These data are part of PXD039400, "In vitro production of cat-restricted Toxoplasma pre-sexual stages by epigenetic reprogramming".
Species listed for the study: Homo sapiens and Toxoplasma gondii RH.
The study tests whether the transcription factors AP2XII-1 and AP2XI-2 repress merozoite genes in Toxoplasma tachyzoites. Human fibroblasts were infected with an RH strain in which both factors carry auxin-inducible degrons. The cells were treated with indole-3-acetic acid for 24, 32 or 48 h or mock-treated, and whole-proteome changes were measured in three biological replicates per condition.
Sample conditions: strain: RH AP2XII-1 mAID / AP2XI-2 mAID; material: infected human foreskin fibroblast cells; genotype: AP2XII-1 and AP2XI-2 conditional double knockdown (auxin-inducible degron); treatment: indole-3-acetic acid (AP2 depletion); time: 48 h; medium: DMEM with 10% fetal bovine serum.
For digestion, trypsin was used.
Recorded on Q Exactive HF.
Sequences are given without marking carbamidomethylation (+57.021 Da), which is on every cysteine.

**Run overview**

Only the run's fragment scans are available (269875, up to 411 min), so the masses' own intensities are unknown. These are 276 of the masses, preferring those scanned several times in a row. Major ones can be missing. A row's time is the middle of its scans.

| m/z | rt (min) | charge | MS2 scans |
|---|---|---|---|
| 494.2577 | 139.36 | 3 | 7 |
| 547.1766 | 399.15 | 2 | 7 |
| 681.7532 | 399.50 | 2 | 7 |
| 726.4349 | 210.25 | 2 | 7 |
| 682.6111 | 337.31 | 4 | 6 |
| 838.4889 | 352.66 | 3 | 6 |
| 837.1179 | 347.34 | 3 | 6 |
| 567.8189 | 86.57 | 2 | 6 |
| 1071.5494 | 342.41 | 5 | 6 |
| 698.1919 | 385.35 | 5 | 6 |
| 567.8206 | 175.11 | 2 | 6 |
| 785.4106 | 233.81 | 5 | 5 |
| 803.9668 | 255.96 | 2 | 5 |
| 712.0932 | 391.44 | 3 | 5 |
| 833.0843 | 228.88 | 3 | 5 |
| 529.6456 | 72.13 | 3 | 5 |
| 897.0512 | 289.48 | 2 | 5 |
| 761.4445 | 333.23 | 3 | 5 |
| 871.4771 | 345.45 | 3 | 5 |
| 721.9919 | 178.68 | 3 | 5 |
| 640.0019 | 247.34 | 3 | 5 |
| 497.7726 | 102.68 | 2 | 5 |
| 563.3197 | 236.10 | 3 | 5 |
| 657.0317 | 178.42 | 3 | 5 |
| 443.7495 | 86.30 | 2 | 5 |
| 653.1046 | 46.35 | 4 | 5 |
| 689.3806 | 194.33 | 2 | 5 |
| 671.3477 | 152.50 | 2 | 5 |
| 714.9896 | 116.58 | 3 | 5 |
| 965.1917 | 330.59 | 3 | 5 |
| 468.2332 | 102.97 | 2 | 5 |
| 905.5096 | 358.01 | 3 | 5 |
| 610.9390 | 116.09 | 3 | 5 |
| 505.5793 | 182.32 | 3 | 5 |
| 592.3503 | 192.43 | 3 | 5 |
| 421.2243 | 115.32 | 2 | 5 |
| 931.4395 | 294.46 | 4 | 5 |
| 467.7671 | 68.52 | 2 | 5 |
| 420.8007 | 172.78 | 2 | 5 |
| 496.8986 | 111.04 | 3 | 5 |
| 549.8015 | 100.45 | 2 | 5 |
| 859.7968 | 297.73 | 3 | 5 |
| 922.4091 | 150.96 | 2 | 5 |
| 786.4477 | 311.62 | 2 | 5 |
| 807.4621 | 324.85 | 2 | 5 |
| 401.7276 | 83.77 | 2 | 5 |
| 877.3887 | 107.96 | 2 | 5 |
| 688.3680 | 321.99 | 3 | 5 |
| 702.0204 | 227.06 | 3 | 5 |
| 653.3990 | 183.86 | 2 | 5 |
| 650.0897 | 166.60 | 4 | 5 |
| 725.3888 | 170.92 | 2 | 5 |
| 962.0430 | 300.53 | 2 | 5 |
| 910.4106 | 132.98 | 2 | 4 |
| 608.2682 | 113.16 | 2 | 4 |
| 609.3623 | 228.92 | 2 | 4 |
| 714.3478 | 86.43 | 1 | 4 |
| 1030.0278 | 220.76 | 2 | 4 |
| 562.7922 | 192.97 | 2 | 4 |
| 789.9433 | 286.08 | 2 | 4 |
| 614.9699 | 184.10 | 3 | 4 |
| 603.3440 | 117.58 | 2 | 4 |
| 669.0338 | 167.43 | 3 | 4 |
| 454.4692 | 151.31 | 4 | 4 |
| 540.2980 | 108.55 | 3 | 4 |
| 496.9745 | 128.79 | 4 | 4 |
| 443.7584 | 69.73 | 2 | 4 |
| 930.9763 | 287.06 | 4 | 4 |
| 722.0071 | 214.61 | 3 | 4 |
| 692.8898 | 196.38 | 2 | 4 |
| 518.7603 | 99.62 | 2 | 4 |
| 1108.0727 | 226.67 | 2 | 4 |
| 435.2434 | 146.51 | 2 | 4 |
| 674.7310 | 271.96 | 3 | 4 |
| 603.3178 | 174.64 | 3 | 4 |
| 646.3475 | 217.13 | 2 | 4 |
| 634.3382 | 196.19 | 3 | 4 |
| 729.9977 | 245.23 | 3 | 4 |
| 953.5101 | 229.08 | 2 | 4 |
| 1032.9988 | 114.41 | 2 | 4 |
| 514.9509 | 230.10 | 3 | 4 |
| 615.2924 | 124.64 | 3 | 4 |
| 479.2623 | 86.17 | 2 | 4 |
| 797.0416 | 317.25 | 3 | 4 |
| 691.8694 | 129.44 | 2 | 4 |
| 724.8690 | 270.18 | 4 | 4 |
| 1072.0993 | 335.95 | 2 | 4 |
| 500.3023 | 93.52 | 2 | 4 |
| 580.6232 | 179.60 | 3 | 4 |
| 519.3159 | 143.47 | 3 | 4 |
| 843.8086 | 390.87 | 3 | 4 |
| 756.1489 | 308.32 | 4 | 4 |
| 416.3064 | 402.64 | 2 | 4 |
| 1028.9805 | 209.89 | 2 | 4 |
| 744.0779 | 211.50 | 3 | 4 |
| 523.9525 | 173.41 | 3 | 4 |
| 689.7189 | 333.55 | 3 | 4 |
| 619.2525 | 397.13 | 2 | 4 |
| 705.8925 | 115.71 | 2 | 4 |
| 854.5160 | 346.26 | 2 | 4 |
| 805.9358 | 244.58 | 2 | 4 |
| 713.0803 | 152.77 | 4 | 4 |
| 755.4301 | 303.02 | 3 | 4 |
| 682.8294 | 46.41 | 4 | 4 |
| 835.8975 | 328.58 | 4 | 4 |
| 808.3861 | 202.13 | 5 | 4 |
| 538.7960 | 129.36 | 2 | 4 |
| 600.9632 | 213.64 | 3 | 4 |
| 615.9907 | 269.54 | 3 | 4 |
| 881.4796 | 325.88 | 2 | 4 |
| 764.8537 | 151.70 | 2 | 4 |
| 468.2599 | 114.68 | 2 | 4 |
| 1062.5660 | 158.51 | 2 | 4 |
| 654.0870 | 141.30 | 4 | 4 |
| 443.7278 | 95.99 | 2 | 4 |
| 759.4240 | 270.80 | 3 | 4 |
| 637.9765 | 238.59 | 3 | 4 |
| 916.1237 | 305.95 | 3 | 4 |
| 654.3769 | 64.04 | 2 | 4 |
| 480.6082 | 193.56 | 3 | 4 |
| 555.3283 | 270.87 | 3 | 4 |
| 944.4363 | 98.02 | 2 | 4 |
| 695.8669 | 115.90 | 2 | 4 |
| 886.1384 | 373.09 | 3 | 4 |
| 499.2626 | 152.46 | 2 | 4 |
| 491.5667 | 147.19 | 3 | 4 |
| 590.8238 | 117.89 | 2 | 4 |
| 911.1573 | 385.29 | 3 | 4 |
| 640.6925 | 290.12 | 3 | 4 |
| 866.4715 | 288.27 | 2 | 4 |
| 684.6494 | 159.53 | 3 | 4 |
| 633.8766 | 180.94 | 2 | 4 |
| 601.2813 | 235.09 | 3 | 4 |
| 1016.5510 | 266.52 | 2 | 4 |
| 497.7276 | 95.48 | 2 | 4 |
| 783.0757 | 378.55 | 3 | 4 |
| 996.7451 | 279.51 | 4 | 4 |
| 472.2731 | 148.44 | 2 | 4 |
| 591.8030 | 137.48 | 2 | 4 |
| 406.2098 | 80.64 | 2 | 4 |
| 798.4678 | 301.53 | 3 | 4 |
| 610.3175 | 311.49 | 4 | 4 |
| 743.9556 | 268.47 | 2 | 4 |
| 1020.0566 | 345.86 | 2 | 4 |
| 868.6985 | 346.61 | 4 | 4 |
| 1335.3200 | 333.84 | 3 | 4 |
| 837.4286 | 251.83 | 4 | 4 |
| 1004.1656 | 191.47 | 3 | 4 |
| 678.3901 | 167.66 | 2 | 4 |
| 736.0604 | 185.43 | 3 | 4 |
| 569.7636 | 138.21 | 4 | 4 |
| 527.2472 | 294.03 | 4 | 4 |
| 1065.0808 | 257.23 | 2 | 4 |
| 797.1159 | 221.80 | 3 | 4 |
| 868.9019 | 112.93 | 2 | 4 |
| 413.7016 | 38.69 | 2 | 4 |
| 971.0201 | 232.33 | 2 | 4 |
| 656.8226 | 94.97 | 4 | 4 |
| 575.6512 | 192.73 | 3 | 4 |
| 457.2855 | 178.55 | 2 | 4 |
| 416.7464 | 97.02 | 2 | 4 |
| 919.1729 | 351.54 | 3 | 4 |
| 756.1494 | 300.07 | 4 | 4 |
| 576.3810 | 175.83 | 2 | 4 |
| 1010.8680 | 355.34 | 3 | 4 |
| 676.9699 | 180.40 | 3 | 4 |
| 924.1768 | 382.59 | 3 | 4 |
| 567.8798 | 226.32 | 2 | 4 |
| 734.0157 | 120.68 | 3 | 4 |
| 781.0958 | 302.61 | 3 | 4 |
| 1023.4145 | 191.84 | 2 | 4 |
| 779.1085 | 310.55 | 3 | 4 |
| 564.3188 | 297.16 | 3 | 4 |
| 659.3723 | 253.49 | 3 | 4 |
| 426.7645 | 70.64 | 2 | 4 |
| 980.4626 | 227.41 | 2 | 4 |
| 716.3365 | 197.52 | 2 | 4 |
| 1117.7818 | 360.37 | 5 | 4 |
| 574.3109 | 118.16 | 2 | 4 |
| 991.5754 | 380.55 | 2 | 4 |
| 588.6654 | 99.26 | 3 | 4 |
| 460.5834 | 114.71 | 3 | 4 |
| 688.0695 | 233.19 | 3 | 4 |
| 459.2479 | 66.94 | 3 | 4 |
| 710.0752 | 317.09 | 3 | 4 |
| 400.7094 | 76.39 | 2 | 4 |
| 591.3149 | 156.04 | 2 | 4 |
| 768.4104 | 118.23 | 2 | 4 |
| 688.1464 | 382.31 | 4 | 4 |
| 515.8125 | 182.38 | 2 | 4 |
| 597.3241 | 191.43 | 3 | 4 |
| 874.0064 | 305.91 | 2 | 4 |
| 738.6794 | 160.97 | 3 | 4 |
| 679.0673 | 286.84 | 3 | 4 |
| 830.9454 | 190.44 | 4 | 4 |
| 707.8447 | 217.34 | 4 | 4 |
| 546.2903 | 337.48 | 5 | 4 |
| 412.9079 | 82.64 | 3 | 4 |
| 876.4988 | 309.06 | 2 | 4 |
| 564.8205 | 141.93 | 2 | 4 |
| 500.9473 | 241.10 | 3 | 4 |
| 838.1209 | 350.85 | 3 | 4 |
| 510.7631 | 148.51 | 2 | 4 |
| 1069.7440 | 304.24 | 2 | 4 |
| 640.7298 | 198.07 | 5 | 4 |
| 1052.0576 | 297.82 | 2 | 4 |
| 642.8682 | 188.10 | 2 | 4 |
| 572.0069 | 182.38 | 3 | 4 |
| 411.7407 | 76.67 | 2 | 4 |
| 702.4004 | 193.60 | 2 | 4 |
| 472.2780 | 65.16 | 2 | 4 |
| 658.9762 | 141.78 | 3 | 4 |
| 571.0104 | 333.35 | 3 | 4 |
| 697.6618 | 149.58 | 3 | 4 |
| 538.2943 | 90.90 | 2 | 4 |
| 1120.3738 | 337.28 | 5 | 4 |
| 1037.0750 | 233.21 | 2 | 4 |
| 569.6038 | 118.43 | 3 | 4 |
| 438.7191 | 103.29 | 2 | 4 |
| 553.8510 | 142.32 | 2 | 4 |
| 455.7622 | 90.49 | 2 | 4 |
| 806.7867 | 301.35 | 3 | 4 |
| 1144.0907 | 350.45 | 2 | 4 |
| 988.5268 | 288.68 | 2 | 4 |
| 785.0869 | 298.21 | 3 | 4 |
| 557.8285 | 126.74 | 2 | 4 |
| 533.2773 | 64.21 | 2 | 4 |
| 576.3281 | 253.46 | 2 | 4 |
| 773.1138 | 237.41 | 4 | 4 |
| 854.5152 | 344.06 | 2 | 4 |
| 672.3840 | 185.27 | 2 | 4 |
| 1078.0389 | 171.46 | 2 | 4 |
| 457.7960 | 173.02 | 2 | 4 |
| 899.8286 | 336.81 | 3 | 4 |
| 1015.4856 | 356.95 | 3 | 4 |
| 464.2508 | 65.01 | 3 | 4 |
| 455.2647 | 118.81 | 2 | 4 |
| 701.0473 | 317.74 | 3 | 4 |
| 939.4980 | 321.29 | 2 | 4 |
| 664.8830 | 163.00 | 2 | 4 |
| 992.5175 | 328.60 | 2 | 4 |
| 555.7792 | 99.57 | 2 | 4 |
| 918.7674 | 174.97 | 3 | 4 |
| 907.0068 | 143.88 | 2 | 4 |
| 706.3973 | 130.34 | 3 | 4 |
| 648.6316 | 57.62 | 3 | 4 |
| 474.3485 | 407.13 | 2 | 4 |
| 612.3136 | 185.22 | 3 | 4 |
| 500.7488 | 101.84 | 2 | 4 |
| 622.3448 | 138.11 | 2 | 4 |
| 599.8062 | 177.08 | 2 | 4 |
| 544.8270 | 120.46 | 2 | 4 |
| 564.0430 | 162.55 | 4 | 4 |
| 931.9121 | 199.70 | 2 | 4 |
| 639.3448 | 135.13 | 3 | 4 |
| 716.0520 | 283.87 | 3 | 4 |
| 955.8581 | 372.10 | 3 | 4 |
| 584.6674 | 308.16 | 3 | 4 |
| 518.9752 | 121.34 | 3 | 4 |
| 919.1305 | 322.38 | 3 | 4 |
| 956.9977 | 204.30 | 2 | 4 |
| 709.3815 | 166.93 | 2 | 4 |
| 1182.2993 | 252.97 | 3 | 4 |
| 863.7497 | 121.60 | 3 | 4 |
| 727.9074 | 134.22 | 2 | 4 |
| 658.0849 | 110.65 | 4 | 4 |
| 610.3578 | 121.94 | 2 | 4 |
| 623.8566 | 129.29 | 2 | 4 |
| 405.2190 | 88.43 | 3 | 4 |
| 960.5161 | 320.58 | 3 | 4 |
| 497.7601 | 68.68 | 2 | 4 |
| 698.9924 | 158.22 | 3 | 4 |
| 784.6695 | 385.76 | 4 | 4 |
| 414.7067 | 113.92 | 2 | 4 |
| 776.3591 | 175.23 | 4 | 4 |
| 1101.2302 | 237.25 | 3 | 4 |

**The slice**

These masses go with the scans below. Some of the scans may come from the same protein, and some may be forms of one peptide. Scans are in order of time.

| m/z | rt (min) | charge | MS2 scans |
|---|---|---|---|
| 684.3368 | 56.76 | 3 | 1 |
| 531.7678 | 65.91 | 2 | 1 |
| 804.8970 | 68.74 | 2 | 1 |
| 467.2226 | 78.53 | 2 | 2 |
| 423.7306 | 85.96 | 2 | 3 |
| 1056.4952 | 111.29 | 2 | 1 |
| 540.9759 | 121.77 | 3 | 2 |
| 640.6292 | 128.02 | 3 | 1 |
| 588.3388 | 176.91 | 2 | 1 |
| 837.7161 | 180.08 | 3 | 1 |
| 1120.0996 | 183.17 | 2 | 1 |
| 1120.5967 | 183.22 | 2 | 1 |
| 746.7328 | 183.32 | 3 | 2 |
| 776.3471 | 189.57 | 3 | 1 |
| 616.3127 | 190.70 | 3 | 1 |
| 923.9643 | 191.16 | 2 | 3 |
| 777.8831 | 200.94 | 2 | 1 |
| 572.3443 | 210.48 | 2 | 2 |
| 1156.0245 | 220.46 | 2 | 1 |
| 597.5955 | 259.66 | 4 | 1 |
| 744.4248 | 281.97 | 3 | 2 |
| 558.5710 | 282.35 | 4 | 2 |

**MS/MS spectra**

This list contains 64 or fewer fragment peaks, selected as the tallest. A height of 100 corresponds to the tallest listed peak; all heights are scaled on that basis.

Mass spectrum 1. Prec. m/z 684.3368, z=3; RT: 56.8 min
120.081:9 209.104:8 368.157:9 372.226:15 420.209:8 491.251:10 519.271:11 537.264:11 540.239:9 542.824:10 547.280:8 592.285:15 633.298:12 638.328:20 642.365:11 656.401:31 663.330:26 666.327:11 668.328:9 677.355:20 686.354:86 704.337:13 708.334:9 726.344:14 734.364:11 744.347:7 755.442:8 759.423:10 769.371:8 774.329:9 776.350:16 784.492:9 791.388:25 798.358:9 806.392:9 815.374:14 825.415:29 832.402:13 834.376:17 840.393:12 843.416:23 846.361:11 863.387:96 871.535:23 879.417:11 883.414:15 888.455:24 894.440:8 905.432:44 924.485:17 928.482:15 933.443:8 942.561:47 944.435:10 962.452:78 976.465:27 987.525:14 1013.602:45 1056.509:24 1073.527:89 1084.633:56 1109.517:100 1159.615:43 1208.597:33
Labelled peaks:
* 120.081 = imm F
* 540.239 = b5-H2O
* 547.280 = y4
* 638.328 = b12++
* 686.354 = b13-H2O++
* 726.344 = b7-H2O
* 744.347 = b7
* 776.350 = y6
* 825.415 = b8-H2O
* 843.416 = b8
* 846.361 = y7-NH3
* 863.387 = y7
* 879.417 = b16-H2O++
* 888.455 = y16-H2O++
* 924.485 = b9-H2O
* 944.435 = y8-H2O
* 962.452 = y8
* 1109.517 = y9
* 1208.597 = y10
Peptide: EQGKDVSVVFVSNDRDEK
Chance of being right: 90%
Alternative assignments: none close
Source protein: Apicoplast-associated thioredoxin family protein Atrx1 (TGRH88_051360, A0A7J6JXA8, Toxoplasma gondii)

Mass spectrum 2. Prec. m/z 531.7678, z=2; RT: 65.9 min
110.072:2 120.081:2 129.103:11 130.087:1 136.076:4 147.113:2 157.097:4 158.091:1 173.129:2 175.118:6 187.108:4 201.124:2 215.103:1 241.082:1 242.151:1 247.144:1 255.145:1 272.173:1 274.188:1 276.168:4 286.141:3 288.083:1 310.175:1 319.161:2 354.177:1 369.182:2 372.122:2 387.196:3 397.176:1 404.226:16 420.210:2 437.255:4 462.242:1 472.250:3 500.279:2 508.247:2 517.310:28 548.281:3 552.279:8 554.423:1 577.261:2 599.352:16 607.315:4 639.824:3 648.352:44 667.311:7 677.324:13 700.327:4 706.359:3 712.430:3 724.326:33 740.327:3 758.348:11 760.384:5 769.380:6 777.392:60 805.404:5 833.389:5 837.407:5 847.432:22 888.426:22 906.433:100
Labelled peaks:
* 129.103 = a2
* 157.097 = b2
* 158.091 = y1-NH3
* 175.118 = y1
* 242.151 = internal-LQ
* 276.168 = y2
* 286.141 = b3
* 387.196 = y3-NH3
* 397.176 = b4-H2O
* 404.226 = y3
* 500.279 = y4-NH3
* 517.310 = y4
* 648.352 = y5
* 777.392 = y6
* 888.426 = b8
* 906.433 = y7
Peptide: GVEEMLQTR
Chance of being right: 99%
Alternative assignments: none close
Source protein: Apicoplast-associated thioredoxin family protein Atrx1 (TGRH88_051360, A0A7J6JXA8, Toxoplasma gondii)

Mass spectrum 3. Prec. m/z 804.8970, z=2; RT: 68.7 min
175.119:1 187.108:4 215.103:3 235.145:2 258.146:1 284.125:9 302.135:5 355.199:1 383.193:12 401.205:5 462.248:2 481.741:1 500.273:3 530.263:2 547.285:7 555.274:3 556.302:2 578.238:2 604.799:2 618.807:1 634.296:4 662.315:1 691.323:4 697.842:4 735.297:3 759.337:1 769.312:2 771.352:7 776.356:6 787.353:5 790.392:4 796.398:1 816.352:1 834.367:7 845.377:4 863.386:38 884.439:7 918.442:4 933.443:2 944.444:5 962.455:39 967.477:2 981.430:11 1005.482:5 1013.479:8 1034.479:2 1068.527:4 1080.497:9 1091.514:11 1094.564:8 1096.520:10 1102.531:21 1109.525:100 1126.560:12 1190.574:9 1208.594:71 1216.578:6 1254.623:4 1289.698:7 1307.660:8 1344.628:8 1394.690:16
Compared with scan 1, this peptide measures about 442.21 Da lighter. The peaks in common include that scan's y4, y6, y7, y8, y9 and y10. Shifted by that mass: scan 1's b7 to 302.135 (b3 here), b8 to 401.205 (b4 here).
Labelled peaks:
* 187.108 = a2
* 215.103 = b2
* 258.146 = y2-H2O
* 284.125 = b3-H2O
* 302.135 = b3
* 383.193 = b4-H2O
* 401.205 = b4
* 500.273 = b5
* 530.263 = y4-NH3
* 547.285 = y4
* 604.799 = y10++
* 662.315 = y5
* 759.337 = y6-NH3
* 776.356 = y6
* 845.377 = y7-H2O
* 863.386 = y7
* 944.444 = y8-H2O
* 962.455 = y8
* 1091.514 = y9-H2O
* 1109.525 = y9
* 1190.574 = y10-H2O
* 1208.594 = y10
* 1307.660 = y11
* 1394.690 = y12
Peptide: DVSVVFVSNDRDEK
Chance of being right: 99%
Alternative assignments: none close
Source protein: Apicoplast-associated thioredoxin family protein Atrx1 (TGRH88_051360, A0A7J6JXA8, Toxoplasma gondii)
Probable second peptide in the scan: YVENPSQVLNCER (2+, m/z 804.38): y1 175.119, y4 578.238, y5 691.323, y6 790.392, y7 918.442, y8 1005.482, y9 1102.531, y10 1216.578

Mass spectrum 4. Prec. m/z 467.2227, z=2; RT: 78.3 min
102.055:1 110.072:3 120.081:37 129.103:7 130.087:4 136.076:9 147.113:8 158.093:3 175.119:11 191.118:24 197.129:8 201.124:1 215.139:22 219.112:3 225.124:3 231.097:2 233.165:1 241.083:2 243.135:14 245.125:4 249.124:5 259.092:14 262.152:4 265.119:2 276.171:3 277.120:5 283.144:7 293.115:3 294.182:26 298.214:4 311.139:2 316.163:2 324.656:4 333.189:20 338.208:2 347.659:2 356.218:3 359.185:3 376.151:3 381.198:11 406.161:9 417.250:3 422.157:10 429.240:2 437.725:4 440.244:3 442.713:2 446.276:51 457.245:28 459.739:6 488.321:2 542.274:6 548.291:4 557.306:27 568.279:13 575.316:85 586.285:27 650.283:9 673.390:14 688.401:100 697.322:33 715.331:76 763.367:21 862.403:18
Labelled peaks:
* 102.055 = imm E
* 120.081 = imm F
* 129.103 = y1-H2O
* 130.087 = y1-NH3
* 136.076 = imm Y
* 147.113 = y1
* 191.118 = a2
* 219.112 = b2
* 276.171 = y2-H2O
* 294.182 = y2
* 406.161 = internal-FEE
* 422.157 = internal-EEY
* 457.245 = y3
* 568.279 = y4-H2O
* 586.285 = y4
* 697.322 = y5-H2O
* 715.331 = y5
* 862.403 = y6
Peptide: AFEEYFK
Chance of being right: 99%
Alternative assignments: none close
Source protein: Apicoplast-associated thioredoxin family protein Atrx1 (TGRH88_051360, A0A7J6JXA8, Toxoplasma gondii)

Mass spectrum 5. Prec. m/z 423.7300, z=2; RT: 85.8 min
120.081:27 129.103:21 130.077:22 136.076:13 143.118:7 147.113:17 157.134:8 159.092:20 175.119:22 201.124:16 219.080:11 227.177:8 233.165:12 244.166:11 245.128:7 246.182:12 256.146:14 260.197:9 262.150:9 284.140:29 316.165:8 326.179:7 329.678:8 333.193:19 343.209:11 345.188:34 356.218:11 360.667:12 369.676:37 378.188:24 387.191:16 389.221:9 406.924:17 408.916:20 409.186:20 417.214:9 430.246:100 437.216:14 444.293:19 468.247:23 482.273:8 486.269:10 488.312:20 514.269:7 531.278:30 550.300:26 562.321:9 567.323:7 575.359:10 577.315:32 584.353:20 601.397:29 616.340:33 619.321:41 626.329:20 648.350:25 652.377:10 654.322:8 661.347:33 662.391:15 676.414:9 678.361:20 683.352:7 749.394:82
Labelled peaks:
* 120.081 = imm F
* 129.103 = y1-H2O
* 147.113 = y1
* 159.092 = imm W
* 316.165 = y2-NH3
* 333.193 = y2
* 389.221 = a4
* 417.214 = b4
* 430.246 = y3
* 486.269 = a5
* 514.269 = b5
* 577.315 = y4
* 648.350 = y5
* 749.394 = y6
Peptide: PTAFPWK
Chance of being right: 99%
Alternative assignments: none close
Source protein: Apicoplast-associated thioredoxin family protein Atrx1 (TGRH88_051360, A0A7J6JXA8, Toxoplasma gondii)

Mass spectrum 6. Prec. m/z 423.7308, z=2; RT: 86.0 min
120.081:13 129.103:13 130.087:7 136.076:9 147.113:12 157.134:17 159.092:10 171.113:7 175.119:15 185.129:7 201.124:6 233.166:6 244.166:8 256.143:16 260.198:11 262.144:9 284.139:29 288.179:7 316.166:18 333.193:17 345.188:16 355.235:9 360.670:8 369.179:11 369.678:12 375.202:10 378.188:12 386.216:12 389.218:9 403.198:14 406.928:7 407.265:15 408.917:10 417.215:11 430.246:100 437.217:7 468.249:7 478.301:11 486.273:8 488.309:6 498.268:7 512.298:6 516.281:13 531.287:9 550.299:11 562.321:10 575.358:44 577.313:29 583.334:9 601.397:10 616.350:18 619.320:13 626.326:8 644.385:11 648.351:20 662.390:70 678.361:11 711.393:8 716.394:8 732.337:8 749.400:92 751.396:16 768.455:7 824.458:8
Same precursor as scan 5 and at about the same time. Recurring here: that scan's b4, y1, y2, y3, y4, y5 and y6.
Labelled peaks:
* 120.081 = imm F
* 129.103 = y1-H2O
* 130.087 = y1-NH3
* 147.113 = y1
* 159.092 = imm W
* 171.113 = a2
* 316.166 = y2-NH3
* 333.193 = y2
* 375.202 = y6++
* 389.218 = a4
* 417.215 = b4
* 430.246 = y3
* 577.313 = y4
* 648.351 = y5
* 749.400 = y6
Peptide: PTAFPWK
Chance of being right: 99%
Alternative assignments: none close
Source protein: Apicoplast-associated thioredoxin family protein Atrx1 (TGRH88_051360, A0A7J6JXA8, Toxoplasma gondii)

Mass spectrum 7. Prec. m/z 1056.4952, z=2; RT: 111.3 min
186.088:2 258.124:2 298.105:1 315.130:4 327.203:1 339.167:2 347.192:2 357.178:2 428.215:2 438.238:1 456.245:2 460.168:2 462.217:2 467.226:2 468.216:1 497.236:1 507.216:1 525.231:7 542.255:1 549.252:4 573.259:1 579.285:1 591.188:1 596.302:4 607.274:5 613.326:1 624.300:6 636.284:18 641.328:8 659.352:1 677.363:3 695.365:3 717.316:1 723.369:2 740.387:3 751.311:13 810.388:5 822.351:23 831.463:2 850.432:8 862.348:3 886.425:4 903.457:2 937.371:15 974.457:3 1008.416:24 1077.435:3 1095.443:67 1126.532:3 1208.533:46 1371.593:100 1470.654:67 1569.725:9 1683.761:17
Labelled peaks:
* 186.088 = b2
* 298.105 = b3-NH3
* 315.130 = b3
* 327.203 = internal-LNV
* 339.167 = internal-ELN-H2O
* 347.192 = y3
* 357.178 = internal-ELN
* 428.215 = b4
* 456.245 = internal-ELNV
* 462.217 = y4
* 525.231 = b5-NH3
* 542.255 = b5
* 549.252 = y5
* 624.300 = b6-NH3
* 636.284 = y6
* 641.328 = b6
* 723.369 = b7-NH3
* 740.387 = b7
* 751.311 = y7
* 822.351 = y8
* 886.425 = b8-NH3
* 903.457 = b8
* 937.371 = y9
* 1008.416 = y10
* 1077.435 = y11-H2O
* 1095.443 = y11
* 1208.533 = y12
* 1371.593 = y13
* 1470.654 = y14
* 1569.725 = y15
* 1683.761 = y16
Peptide: GQELNVVYLSADADSSDAEK as its M+1 isotope
Chance of being right: 99%
Alternative assignments: none close
Source protein: Apicoplast-associated thioredoxin family protein Atrx1 (TGRH88_051360, A0A7J6JXA8, Toxoplasma gondii)

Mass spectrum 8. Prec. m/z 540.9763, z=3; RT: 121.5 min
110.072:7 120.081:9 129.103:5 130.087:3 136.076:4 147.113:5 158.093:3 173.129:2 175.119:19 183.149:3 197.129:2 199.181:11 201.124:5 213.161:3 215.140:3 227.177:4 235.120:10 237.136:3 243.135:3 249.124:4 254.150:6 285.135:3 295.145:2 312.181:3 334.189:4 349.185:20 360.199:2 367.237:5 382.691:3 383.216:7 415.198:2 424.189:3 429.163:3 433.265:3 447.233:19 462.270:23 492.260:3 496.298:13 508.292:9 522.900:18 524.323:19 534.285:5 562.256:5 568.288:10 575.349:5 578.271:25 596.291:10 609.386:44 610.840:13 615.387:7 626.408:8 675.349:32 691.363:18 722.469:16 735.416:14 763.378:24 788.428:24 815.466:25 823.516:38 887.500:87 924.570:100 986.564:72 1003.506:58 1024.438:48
Labelled peaks:
* 110.072 = imm H
* 158.093 = y1-NH3
* 175.119 = y1
* 334.189 = internal-PHV
* 360.199 = y3
* 447.233 = y4
* 562.256 = y5
* 610.840 = y11++
* 675.349 = y6
* 788.428 = y7
* 815.466 = b8-H2O
* 887.500 = y8
* 986.564 = y9
Peptide: VSTLPHVVLLDSNAR
Chance of being right: 98%
Alternative assignments: none close
Source protein: Apicoplast-associated thioredoxin family protein Atrx1 (TGRH88_051360, A0A7J6JXA8, Toxoplasma gondii)

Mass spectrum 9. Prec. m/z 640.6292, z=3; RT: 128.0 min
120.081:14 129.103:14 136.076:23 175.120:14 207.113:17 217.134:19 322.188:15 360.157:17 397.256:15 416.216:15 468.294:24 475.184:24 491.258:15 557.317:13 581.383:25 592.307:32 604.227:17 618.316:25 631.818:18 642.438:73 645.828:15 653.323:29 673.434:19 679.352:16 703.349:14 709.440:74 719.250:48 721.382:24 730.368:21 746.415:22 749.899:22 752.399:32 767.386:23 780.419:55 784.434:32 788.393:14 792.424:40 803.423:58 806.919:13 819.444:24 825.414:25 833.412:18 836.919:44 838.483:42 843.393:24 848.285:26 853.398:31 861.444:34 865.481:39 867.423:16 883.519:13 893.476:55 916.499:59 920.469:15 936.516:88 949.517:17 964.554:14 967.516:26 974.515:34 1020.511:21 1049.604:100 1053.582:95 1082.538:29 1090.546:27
Labelled peaks:
* 120.081 = imm F
* 129.103 = y1-H2O
* 136.076 = imm Y
* 207.113 = a2
* 397.256 = y3
* 468.294 = y4
* 581.383 = y5
* 709.440 = y7
* 838.483 = y8
* 843.393 = y15++
* 949.517 = y9-H2O
* 967.516 = y9
* 1082.538 = y10
Peptide: YAPFDDEDEEGALAHLK
Chance of being right: 99%
Alternative assignments: none close
Source protein: Apicoplast-associated thioredoxin family protein Atrx1 (TGRH88_051360, A0A7J6JXA8, Toxoplasma gondii)

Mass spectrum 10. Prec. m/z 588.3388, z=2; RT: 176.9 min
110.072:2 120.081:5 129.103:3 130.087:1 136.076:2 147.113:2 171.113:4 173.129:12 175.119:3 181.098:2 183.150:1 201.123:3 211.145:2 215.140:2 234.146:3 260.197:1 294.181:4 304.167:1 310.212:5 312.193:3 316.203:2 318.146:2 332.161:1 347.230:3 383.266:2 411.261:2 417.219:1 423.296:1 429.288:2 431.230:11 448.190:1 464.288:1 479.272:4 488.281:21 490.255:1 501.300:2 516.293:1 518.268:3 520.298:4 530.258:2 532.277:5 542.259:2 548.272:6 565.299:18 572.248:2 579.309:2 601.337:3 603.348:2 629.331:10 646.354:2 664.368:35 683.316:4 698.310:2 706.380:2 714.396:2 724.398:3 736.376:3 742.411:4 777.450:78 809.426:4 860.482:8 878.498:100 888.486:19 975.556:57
Labelled peaks:
* 129.103 = y1-H2O
* 130.087 = y1-NH3
* 147.113 = y1
* 173.129 = a2
* 183.150 = internal-LP-CO
* 201.123 = b2
* 211.145 = internal-LP
* 215.140 = internal-TL
* 234.146 = y2
* 294.181 = internal-LPT-H2O
* 304.167 = internal-W(+31.99)L-CO
* 312.193 = internal-LPT
* 318.146 = internal-VW(+31.99)
* 332.161 = internal-W(+31.99)L
* 347.230 = y3
* 411.261 = internal-PTLV
* 431.230 = internal-LVW(+31.99)
* 479.272 = y8-H2O++
* 488.281 = y8++
* 532.277 = internal-TLVW(+31.99)
* 548.272 = y4-NH3
* 565.299 = y4
* 629.331 = internal-PTLVW(+31.99)
* 646.354 = y5-H2O
* 664.368 = y5
* 742.411 = internal-PTLVW(+31.99)L
* 777.450 = y6
* 860.482 = y7-H2O
* 878.498 = y7
* 975.556 = y8
Peptide: SLPTLVW(+31.99)LSK
Chance of being right: 90%
Alternative assignments: none close
Source protein: Apicoplast-associated thioredoxin family protein Atrx1 (TGRH88_051360, A0A7J6JXA8, Toxoplasma gondii)

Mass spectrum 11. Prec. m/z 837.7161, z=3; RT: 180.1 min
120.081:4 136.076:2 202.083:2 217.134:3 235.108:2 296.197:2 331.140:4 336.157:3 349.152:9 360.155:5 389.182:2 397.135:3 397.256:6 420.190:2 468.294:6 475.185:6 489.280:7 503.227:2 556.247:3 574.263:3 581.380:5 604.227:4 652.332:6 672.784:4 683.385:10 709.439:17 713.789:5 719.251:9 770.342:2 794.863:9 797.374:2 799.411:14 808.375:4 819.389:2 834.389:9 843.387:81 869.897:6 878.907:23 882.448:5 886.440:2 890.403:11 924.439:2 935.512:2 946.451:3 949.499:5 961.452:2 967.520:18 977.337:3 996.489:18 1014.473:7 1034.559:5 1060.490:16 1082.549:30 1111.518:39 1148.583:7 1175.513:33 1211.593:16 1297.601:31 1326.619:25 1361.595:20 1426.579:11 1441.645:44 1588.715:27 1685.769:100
Against scan 9, this peptide measures about 591.26 Da heavier. The peaks in common include that scan's y3, y4, y5, y7, y9, y10 and y15++.
Labelled peaks:
* 120.081 = imm F
* 136.076 = imm Y
* 202.083 = b2
* 235.108 = internal-SF
* 331.140 = b3-H2O
* 336.157 = internal-TAY
* 349.152 = b3
* 360.155 = internal-PFD
* 397.256 = y3
* 420.190 = b4
* 468.294 = y4
* 475.185 = internal-PFDD
* 503.227 = b5-H2O
* 574.263 = b6-H2O
* 581.380 = y5
* 604.227 = internal-PFDDE
* 709.439 = y7
* 719.251 = internal-PFDDED
* 794.863 = y14++
* 834.389 = y15-H2O++
* 843.387 = y15++
* 869.897 = y16-H2O++
* 878.907 = y16++
* 967.520 = y9
* 1082.549 = y10
* 1211.593 = y11
* 1326.619 = y12
* 1441.645 = y13
* 1588.715 = y14
* 1685.769 = y15
Peptide: NSFATAYAPFDDEDEEGALAHLK
Chance of being right: 99%
Alternative assignments: none close
Source protein: Apicoplast-associated thioredoxin family protein Atrx1 (TGRH88_051360, A0A7J6JXA8, Toxoplasma gondii)

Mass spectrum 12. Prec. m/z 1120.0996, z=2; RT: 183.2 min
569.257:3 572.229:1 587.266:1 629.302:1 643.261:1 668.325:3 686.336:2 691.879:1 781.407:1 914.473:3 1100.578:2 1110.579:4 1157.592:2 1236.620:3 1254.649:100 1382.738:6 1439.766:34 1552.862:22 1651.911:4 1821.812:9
Labelled peaks:
* 569.257 = b6-H2O
* 587.266 = b6
* 629.302 = y5
* 668.325 = b7-H2O
* 686.336 = b7
* 691.879 = y13++
* 781.407 = b8-H2O
* 914.473 = y8
* 1100.578 = y10
* 1110.579 = precursor-H2O++
* 1157.592 = y11
* 1236.620 = y12-H2O
* 1254.649 = y12
* 1382.738 = y13
* 1439.766 = y14
* 1552.862 = y15
* 1651.911 = y16
Peptide: ELATGDVLGKPGSVTALYFSGR as its M+1 isotope
Chance of being right: 90%
Alternative assignments: none close
Source protein: Apicoplast-associated thioredoxin family protein Atrx1 (TGRH88_051360, A0A7J6JXA8, Toxoplasma gondii)

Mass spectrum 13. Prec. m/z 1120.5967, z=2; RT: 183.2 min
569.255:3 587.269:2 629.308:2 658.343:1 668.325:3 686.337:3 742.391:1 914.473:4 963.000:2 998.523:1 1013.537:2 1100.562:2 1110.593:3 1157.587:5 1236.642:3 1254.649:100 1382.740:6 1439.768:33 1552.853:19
Labelled peaks:
* 569.255 = b6-H2O
* 587.269 = b6
* 629.308 = y5
* 658.343 = a7
* 668.325 = b7-H2O
* 686.337 = b7
* 742.391 = y6
* 914.473 = y8
* 963.000 = y19++
* 998.523 = y20++
* 1013.537 = y9
* 1100.562 = y10
* 1110.593 = precursor-H2O++
* 1157.587 = y11
* 1236.642 = y12-H2O
* 1254.649 = y12
* 1382.740 = y13
* 1439.768 = y14
* 1552.853 = y15
Peptide: ELATGDVLGKPGSVTALYFSGR as its M+2 isotope
Chance of being right: 99%
Alternative assignments: none close
Source protein: Apicoplast-associated thioredoxin family protein Atrx1 (TGRH88_051360, A0A7J6JXA8, Toxoplasma gondii)

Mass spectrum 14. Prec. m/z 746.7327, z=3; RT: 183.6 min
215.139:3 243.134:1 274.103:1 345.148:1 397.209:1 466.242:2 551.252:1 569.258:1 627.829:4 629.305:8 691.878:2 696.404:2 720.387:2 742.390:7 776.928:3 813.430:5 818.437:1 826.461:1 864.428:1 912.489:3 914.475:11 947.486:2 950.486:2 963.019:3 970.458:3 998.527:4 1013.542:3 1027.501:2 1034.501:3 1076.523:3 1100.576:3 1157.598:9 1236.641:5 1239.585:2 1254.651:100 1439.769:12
Labelled peaks:
* 215.139 = a2
* 243.134 = b2
* 274.103 = internal-TGD
* 397.209 = b4-H2O
* 466.242 = y4
* 569.258 = b6-H2O
* 627.829 = y12++
* 629.305 = y5
* 691.878 = y13++
* 720.387 = y14++
* 742.390 = y6
* 776.928 = y15++
* 813.430 = y7
* 826.461 = y16++
* 912.489 = y18++
* 914.475 = y8
* 963.019 = y19++
* 998.527 = y20++
* 1013.542 = y9
* 1100.576 = y10
* 1157.598 = y11
* 1236.641 = y12-H2O
* 1254.651 = y12
* 1439.769 = y14
Peptide: ELATGDVLGKPGSVTALYFSGR
Chance of being right: 99%
Alternative assignments: none close
Source protein: Apicoplast-associated thioredoxin family protein Atrx1 (TGRH88_051360, A0A7J6JXA8, Toxoplasma gondii)

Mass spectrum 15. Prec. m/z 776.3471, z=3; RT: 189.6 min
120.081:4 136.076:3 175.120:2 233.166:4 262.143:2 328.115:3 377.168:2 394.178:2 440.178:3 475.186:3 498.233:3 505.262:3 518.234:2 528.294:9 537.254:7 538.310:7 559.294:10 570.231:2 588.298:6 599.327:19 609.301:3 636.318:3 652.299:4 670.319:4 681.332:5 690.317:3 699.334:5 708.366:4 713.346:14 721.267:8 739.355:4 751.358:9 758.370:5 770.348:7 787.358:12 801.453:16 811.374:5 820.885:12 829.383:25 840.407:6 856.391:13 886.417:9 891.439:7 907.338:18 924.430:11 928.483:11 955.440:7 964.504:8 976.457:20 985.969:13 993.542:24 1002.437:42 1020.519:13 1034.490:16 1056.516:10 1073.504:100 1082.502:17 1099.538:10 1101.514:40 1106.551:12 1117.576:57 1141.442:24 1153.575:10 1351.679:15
Labelled peaks:
* 120.081 = imm F
* 136.076 = imm Y
* 175.120 = y1
* 475.186 = internal-PFDD
* 528.294 = y5
* 537.254 = y10++
* 570.231 = b5-CH4SO
* 599.327 = y6
* 721.267 = b6
* 770.348 = precursor-H2O+++
* 811.374 = y8-H2O
* 829.383 = y8
* 907.338 = b7
* 976.457 = y9
* 1073.504 = y10
* 1141.442 = b9
Peptide: HFSDM(+15.99)SWYALPFDDAPGQAR
Chance of being right: 90%
Alternative assignments: none close
Source protein: Apicoplast-associated thioredoxin family protein Atrx1 (TGRH88_051360, A0A7J6JXA8, Toxoplasma gondii)

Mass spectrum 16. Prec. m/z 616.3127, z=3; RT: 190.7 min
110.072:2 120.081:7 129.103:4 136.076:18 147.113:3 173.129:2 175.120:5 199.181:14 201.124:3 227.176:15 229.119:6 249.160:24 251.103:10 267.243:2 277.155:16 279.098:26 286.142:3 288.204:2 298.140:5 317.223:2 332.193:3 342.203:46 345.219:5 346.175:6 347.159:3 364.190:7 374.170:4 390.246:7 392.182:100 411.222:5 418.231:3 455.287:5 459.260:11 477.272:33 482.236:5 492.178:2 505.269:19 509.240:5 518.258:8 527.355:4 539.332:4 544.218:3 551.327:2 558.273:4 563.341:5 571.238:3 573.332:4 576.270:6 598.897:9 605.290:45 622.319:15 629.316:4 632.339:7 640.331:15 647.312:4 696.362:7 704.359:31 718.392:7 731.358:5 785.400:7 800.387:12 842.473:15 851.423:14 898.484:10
Labelled peaks:
* 120.081 = imm F
* 129.103 = y1-H2O
* 147.113 = y1
* 286.142 = internal-LGD
* 298.140 = internal-PAE
* 332.193 = y3
* 411.222 = internal-PAEL
* 509.240 = b5-H2O
* 518.258 = y5
* 605.290 = y6
* 622.319 = b6-H2O
* 640.331 = b6
* 704.359 = y7
* 851.423 = y8
Peptide: QTPAELLGDAFVSGEGQK
Chance of being right: 90%
Alternative assignments: none close
Source protein: Apicoplast-associated thioredoxin family protein Atrx1 (TGRH88_051360, A0A7J6JXA8, Toxoplasma gondii)

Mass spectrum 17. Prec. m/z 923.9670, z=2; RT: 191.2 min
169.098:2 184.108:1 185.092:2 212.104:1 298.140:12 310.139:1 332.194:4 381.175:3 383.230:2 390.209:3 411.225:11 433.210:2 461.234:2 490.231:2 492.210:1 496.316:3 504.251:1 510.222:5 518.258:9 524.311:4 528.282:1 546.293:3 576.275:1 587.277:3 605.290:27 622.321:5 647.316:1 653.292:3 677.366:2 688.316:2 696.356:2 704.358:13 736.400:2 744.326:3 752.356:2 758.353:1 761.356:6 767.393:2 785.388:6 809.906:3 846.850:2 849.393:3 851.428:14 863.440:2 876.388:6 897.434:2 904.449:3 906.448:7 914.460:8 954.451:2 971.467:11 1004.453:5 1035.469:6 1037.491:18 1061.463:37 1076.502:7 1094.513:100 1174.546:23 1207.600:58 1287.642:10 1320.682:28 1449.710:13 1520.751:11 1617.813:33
Same neutral mass as scan 16, in a different charge state and at about the same time. The peaks in common include scan 16's y3, y5, y6, y7 and y8.
Labelled peaks:
* 169.098 = internal-PA
* 212.104 = b2-H2O
* 298.140 = internal-PAE
* 310.139 = b3-NH3
* 332.194 = y3
* 381.175 = b4-NH3
* 411.225 = internal-PAEL
* 433.210 = internal-DAFV
* 461.234 = y4
* 510.222 = b5-NH3
* 518.258 = y5
* 524.311 = internal-PAELL
* 587.277 = y6-H2O
* 605.290 = y6
* 622.321 = b6-H2O
* 704.358 = y7
* 851.428 = y8
* 904.449 = y9-H2O
* 1037.491 = y10
* 1076.502 = y11-H2O
* 1094.513 = y11
* 1207.600 = y12
* 1320.682 = y13
* 1520.751 = y15
* 1617.813 = y16
Peptide: QTPAELLGDAFVSGEGQK
Chance of being right: 99%
Alternative assignments: none close
Source protein: Apicoplast-associated thioredoxin family protein Atrx1 (TGRH88_051360, A0A7J6JXA8, Toxoplasma gondii)

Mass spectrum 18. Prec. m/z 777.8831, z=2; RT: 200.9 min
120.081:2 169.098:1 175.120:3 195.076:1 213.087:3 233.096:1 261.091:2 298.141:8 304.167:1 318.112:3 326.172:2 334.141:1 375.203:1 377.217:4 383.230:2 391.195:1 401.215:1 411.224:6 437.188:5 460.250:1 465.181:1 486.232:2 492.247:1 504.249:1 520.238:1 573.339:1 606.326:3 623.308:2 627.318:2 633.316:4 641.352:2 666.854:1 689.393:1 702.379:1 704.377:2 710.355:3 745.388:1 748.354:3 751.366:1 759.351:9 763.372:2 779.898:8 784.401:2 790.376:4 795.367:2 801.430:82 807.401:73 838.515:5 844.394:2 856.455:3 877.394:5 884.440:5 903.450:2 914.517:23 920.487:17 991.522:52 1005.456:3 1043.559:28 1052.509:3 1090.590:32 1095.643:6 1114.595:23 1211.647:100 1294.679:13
Labelled peaks:
* 120.081 = imm F
* 175.120 = y1
* 233.096 = a2
* 261.091 = b2
* 304.167 = internal-GFV
* 318.112 = b3
* 334.141 = internal-EGF
* 375.203 = internal-GFVA
* 377.217 = y3
* 437.188 = a4
* 465.181 = b4
* 492.247 = y4
* 710.355 = y6
* 790.376 = y7-NH3
* 807.401 = y7
* 920.487 = y8
* 991.522 = y9
* 1090.590 = y10
* 1294.679 = y12
Peptide: MEGFVAIPFADTTR
Chance of being right: 90%
Alternative assignments: none close
Source protein: Apicoplast-associated thioredoxin family protein Atrx1 (TGRH88_051360, A0A7J6JXA8, Toxoplasma gondii)
Probable second peptide in the scan: ETLPAELPMLAVDR (2+, m/z 777.92): y4 460.250, y5 573.339, y6 704.377, y7 801.430, y8 914.517, y9 1043.559, y10 1114.595, y11 1211.647

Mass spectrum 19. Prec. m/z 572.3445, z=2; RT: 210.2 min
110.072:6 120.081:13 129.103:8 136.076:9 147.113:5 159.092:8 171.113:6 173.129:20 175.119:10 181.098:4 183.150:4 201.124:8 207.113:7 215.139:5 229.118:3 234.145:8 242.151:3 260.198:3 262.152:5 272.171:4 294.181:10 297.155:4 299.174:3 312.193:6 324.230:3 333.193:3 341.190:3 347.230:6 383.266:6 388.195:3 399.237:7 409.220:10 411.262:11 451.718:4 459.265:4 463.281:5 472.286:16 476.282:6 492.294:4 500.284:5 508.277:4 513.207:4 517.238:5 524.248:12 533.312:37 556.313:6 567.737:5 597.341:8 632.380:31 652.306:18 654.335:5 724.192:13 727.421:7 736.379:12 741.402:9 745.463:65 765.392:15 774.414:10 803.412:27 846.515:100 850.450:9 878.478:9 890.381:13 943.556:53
Compared with scan 10, this peptide measures about 31.99 Da lighter. Recurring here: that scan's b2, y1, y2 and y3. Moved by the same mass: scan 10's y4 to 533.312, y5 to 632.380, y6 to 745.463, y7 to 846.515, y8 to 943.556.
Labelled peaks:
* 129.103 = y1-H2O
* 147.113 = y1
* 159.092 = imm W
* 173.129 = a2
* 201.124 = b2
* 215.139 = internal-TL
* 234.145 = y2
* 294.181 = internal-LPT-H2O
* 312.193 = internal-LPT
* 347.230 = y3
* 399.237 = internal-LVW
* 411.262 = internal-PTLV
* 463.281 = y8-H2O++
* 472.286 = y8++
* 500.284 = internal-TLVW
* 533.312 = y4
* 597.341 = internal-PTLVW
* 632.380 = y5
* 745.463 = y6
* 846.515 = y7
* 943.556 = y8
Peptide: SLPTLVWLSK
Chance of being right: 99%
Alternative assignments: none close
Source protein: Apicoplast-associated thioredoxin family protein Atrx1 (TGRH88_051360, A0A7J6JXA8, Toxoplasma gondii)

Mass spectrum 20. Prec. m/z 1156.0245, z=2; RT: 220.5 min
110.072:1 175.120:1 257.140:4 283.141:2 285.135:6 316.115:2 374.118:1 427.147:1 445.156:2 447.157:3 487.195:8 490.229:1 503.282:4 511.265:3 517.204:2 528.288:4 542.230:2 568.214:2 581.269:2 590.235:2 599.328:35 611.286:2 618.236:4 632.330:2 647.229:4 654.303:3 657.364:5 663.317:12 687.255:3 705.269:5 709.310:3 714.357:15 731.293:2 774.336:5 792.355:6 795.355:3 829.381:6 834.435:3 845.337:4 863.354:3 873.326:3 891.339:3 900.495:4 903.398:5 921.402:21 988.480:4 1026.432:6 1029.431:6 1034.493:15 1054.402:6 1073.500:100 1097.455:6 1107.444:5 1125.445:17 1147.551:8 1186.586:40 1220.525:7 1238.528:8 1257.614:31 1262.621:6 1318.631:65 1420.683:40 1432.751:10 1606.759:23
Relative to scan 15, the neutral mass is about 15.99 Da lighter. Recurring here: scan 15's y1, y5, y6, y8 and y10. Moved by the same mass: scan 15's b6 to 705.269, b7 to 891.339, b9 to 1125.445.
Labelled peaks:
* 110.072 = imm H
* 175.120 = y1
* 257.140 = a2
* 283.141 = internal-PGQ
* 285.135 = b2
* 487.195 = b4
* 511.265 = y5-NH3
* 528.288 = y5
* 590.235 = a5
* 599.328 = y6
* 618.236 = b5
* 687.255 = b6-H2O
* 705.269 = b6
* 714.357 = y7
* 829.381 = y8
* 863.354 = a7
* 873.326 = b7-H2O
* 891.339 = b7
* 1054.402 = b8
* 1073.500 = y10
* 1097.455 = a9
* 1107.444 = b9-H2O
* 1125.445 = b9
* 1186.586 = y11
* 1220.525 = b10-H2O
* 1238.528 = b10
* 1257.614 = y12
* 1420.683 = y13
* 1606.759 = y14
Peptide: HFSDMSWYALPFDDAPGQAR
Chance of being right: 99%
Alternative assignments: none close
Source protein: Apicoplast-associated thioredoxin family protein Atrx1 (TGRH88_051360, A0A7J6JXA8, Toxoplasma gondii)

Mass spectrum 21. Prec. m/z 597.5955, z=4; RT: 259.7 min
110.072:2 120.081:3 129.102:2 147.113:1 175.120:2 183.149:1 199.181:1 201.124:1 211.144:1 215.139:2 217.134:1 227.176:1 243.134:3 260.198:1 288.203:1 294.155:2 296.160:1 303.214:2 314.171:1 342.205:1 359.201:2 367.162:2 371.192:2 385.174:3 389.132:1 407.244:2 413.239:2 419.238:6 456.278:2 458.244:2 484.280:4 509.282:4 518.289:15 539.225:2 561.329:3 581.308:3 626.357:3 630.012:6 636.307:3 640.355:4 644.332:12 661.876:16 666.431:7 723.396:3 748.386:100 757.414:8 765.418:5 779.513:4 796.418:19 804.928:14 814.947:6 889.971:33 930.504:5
Labelled peaks:
* 110.072 = imm H
* 120.081 = imm F
* 129.102 = y1-H2O
* 147.113 = y1
* 199.181 = internal-LL-CO
* 227.176 = internal-LL
* 260.198 = y2
* 294.155 = internal-GHV
* 296.160 = internal-PPT
* 342.205 = internal-DLL
* 419.238 = b7++
* 509.282 = b9-H2O++
* 518.289 = b9++
* 640.355 = b11++
* 666.431 = y6
* 723.396 = b6-NH3
* 748.386 = b13++
* 779.513 = y7
* 796.418 = b14-NH3++
* 804.928 = b14++
Peptide: REGLQRPPTPFTDLLGHVLLK
Chance of being right: 90%
Alternative assignments: none close
Source protein: Apicoplast-associated thioredoxin family protein Atrx1 (TGRH88_051360, A0A7J6JXA8, Toxoplasma gondii)

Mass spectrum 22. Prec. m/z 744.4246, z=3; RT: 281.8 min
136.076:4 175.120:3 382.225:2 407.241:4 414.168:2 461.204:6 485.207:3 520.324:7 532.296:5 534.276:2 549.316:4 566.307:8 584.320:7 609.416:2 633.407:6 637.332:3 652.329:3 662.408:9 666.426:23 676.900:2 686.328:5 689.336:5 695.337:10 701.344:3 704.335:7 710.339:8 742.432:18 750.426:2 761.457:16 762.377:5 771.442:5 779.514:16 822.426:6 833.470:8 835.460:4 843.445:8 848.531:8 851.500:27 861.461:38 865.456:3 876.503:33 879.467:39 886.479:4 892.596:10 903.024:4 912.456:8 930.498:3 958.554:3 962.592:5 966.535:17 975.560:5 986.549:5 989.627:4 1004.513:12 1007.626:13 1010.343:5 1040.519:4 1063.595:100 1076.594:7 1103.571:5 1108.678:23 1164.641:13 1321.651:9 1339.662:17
Labelled peaks:
* 407.241 = internal-LGHV
* 461.204 = internal-PFTD
* 566.307 = b5-H2O
* 584.320 = b5
* 609.416 = y5
* 666.426 = y6
* 676.900 = y12++
* 779.514 = y7
* 861.461 = b8-H2O
* 879.467 = b8
* 892.596 = y8
* 986.549 = b18++
* 989.627 = y9-H2O
* 1007.626 = y9
* 1108.678 = y10
* 1321.651 = b12-H2O
* 1339.662 = b12
Peptide: EGLQRPPTPFTDLLGHVLLK
Chance of being right: 90%
Alternative assignments: none close
Source protein: Apicoplast-associated thioredoxin family protein Atrx1 (TGRH88_051360, A0A7J6JXA8, Toxoplasma gondii)

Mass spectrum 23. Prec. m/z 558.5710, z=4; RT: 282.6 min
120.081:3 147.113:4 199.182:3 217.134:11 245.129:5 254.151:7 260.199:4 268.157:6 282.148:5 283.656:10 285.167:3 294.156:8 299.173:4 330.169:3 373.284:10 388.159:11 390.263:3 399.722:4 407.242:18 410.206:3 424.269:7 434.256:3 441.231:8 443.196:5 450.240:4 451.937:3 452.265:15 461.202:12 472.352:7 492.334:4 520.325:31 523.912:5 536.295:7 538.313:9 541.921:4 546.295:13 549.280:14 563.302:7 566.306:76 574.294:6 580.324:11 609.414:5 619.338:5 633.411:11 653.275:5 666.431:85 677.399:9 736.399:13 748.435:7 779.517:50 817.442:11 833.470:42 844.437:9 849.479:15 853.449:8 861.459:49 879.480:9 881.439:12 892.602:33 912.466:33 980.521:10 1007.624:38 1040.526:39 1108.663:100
The same neutral mass as scan 22, in a different charge state. The peaks in common include that scan's b8, y5, y6, y7, y8, y9 and y10.
Labelled peaks:
* 120.081 = imm F
* 147.113 = y1
* 217.134 = internal-PF-CO
* 245.129 = internal-PF
* 260.199 = y2
* 282.148 = b3-H2O
* 283.656 = b5-H2O++
* 285.167 = internal-QR
* 294.156 = internal-GHV
* 299.173 = internal-GLQ
* 330.169 = internal-TDL
* 373.284 = y3
* 390.263 = y7++
* 407.242 = internal-LGHV
* 410.206 = b4-H2O
* 452.265 = internal-RPPT
* 461.202 = internal-PFTD
* 472.352 = y4
* 566.306 = b5-H2O
* 574.294 = internal-PFTDL
* 609.414 = y5
* 666.431 = y6
* 779.517 = y7
* 861.459 = b8-H2O
* 879.480 = b8
* 892.602 = y8
* 1007.624 = y9
* 1108.663 = y10
Peptide: EGLQRPPTPFTDLLGHVLLK
Chance of being right: 99%
Alternative assignments: none close
Source protein: Apicoplast-associated thioredoxin family protein Atrx1 (TGRH88_051360, A0A7J6JXA8, Toxoplasma gondii)

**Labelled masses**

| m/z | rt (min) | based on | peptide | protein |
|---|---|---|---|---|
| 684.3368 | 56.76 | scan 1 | EQGKDVSVVFVSNDRDEK | Apicoplast-associated thioredoxin family protein Atrx1 (A0A7J6JXA8) |
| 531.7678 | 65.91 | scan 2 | GVEEMLQTR | Apicoplast-associated thioredoxin family protein Atrx1 (A0A7J6JXA8) |
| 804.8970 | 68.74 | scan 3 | DVSVVFVSNDRDEK | Apicoplast-associated thioredoxin family protein Atrx1 (A0A7J6JXA8) |
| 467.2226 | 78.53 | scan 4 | AFEEYFK | Apicoplast-associated thioredoxin family protein Atrx1 (A0A7J6JXA8) |
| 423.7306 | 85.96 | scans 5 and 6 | PTAFPWK | Apicoplast-associated thioredoxin family protein Atrx1 (A0A7J6JXA8) |
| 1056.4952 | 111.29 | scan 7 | GQELNVVYLSADADSSDAEK as its M+1 isotope | Apicoplast-associated thioredoxin family protein Atrx1 (A0A7J6JXA8) |
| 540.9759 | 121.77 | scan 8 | VSTLPHVVLLDSNAR | Apicoplast-associated thioredoxin family protein Atrx1 (A0A7J6JXA8) |
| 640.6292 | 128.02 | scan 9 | YAPFDDEDEEGALAHLK | Apicoplast-associated thioredoxin family protein Atrx1 (A0A7J6JXA8) |
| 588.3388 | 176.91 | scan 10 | SLPTLVW(+31.99)LSK | Apicoplast-associated thioredoxin family protein Atrx1 (A0A7J6JXA8) |
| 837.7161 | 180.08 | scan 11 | NSFATAYAPFDDEDEEGALAHLK | Apicoplast-associated thioredoxin family protein Atrx1 (A0A7J6JXA8) |
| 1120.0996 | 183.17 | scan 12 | ELATGDVLGKPGSVTALYFSGR as its M+1 isotope | Apicoplast-associated thioredoxin family protein Atrx1 (A0A7J6JXA8) |
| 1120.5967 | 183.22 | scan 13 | ELATGDVLGKPGSVTALYFSGR as its M+2 isotope | Apicoplast-associated thioredoxin family protein Atrx1 (A0A7J6JXA8) |
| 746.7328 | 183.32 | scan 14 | ELATGDVLGKPGSVTALYFSGR | Apicoplast-associated thioredoxin family protein Atrx1 (A0A7J6JXA8) |
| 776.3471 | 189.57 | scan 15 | HFSDM(+15.99)SWYALPFDDAPGQAR | Apicoplast-associated thioredoxin family protein Atrx1 (A0A7J6JXA8) |
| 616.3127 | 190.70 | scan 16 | QTPAELLGDAFVSGEGQK | Apicoplast-associated thioredoxin family protein Atrx1 (A0A7J6JXA8) |
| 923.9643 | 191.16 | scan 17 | QTPAELLGDAFVSGEGQK | Apicoplast-associated thioredoxin family protein Atrx1 (A0A7J6JXA8) |
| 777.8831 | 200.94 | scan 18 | MEGFVAIPFADTTR | Apicoplast-associated thioredoxin family protein Atrx1 (A0A7J6JXA8) |
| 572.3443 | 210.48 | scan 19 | SLPTLVWLSK | Apicoplast-associated thioredoxin family protein Atrx1 (A0A7J6JXA8) |
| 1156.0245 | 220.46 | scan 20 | HFSDMSWYALPFDDAPGQAR | Apicoplast-associated thioredoxin family protein Atrx1 (A0A7J6JXA8) |
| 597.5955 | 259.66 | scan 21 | REGLQRPPTPFTDLLGHVLLK | Apicoplast-associated thioredoxin family protein Atrx1 (A0A7J6JXA8) |
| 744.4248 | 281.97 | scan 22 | EGLQRPPTPFTDLLGHVLLK | Apicoplast-associated thioredoxin family protein Atrx1 (A0A7J6JXA8) |
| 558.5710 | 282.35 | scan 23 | EGLQRPPTPFTDLLGHVLLK | Apicoplast-associated thioredoxin family protein Atrx1 (A0A7J6JXA8) |

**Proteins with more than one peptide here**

- Scans 1, 2, 3, 4, 5, 6, 7, 8, 9, 10, 11, 12, 13, 14, 15, 16, 17, 18, 19, 20, 21, 22 and 23: 16 peptides of Apicoplast-associated thioredoxin family protein Atrx1 (TGRH88_051360, A0A7J6JXA8, Toxoplasma gondii). These scans cover residues 278-300, 341-361, 373-403, 423-462, 472-486, 500-506, 508-525, 564-588, 590-603 and 615-624 of its 790 residues.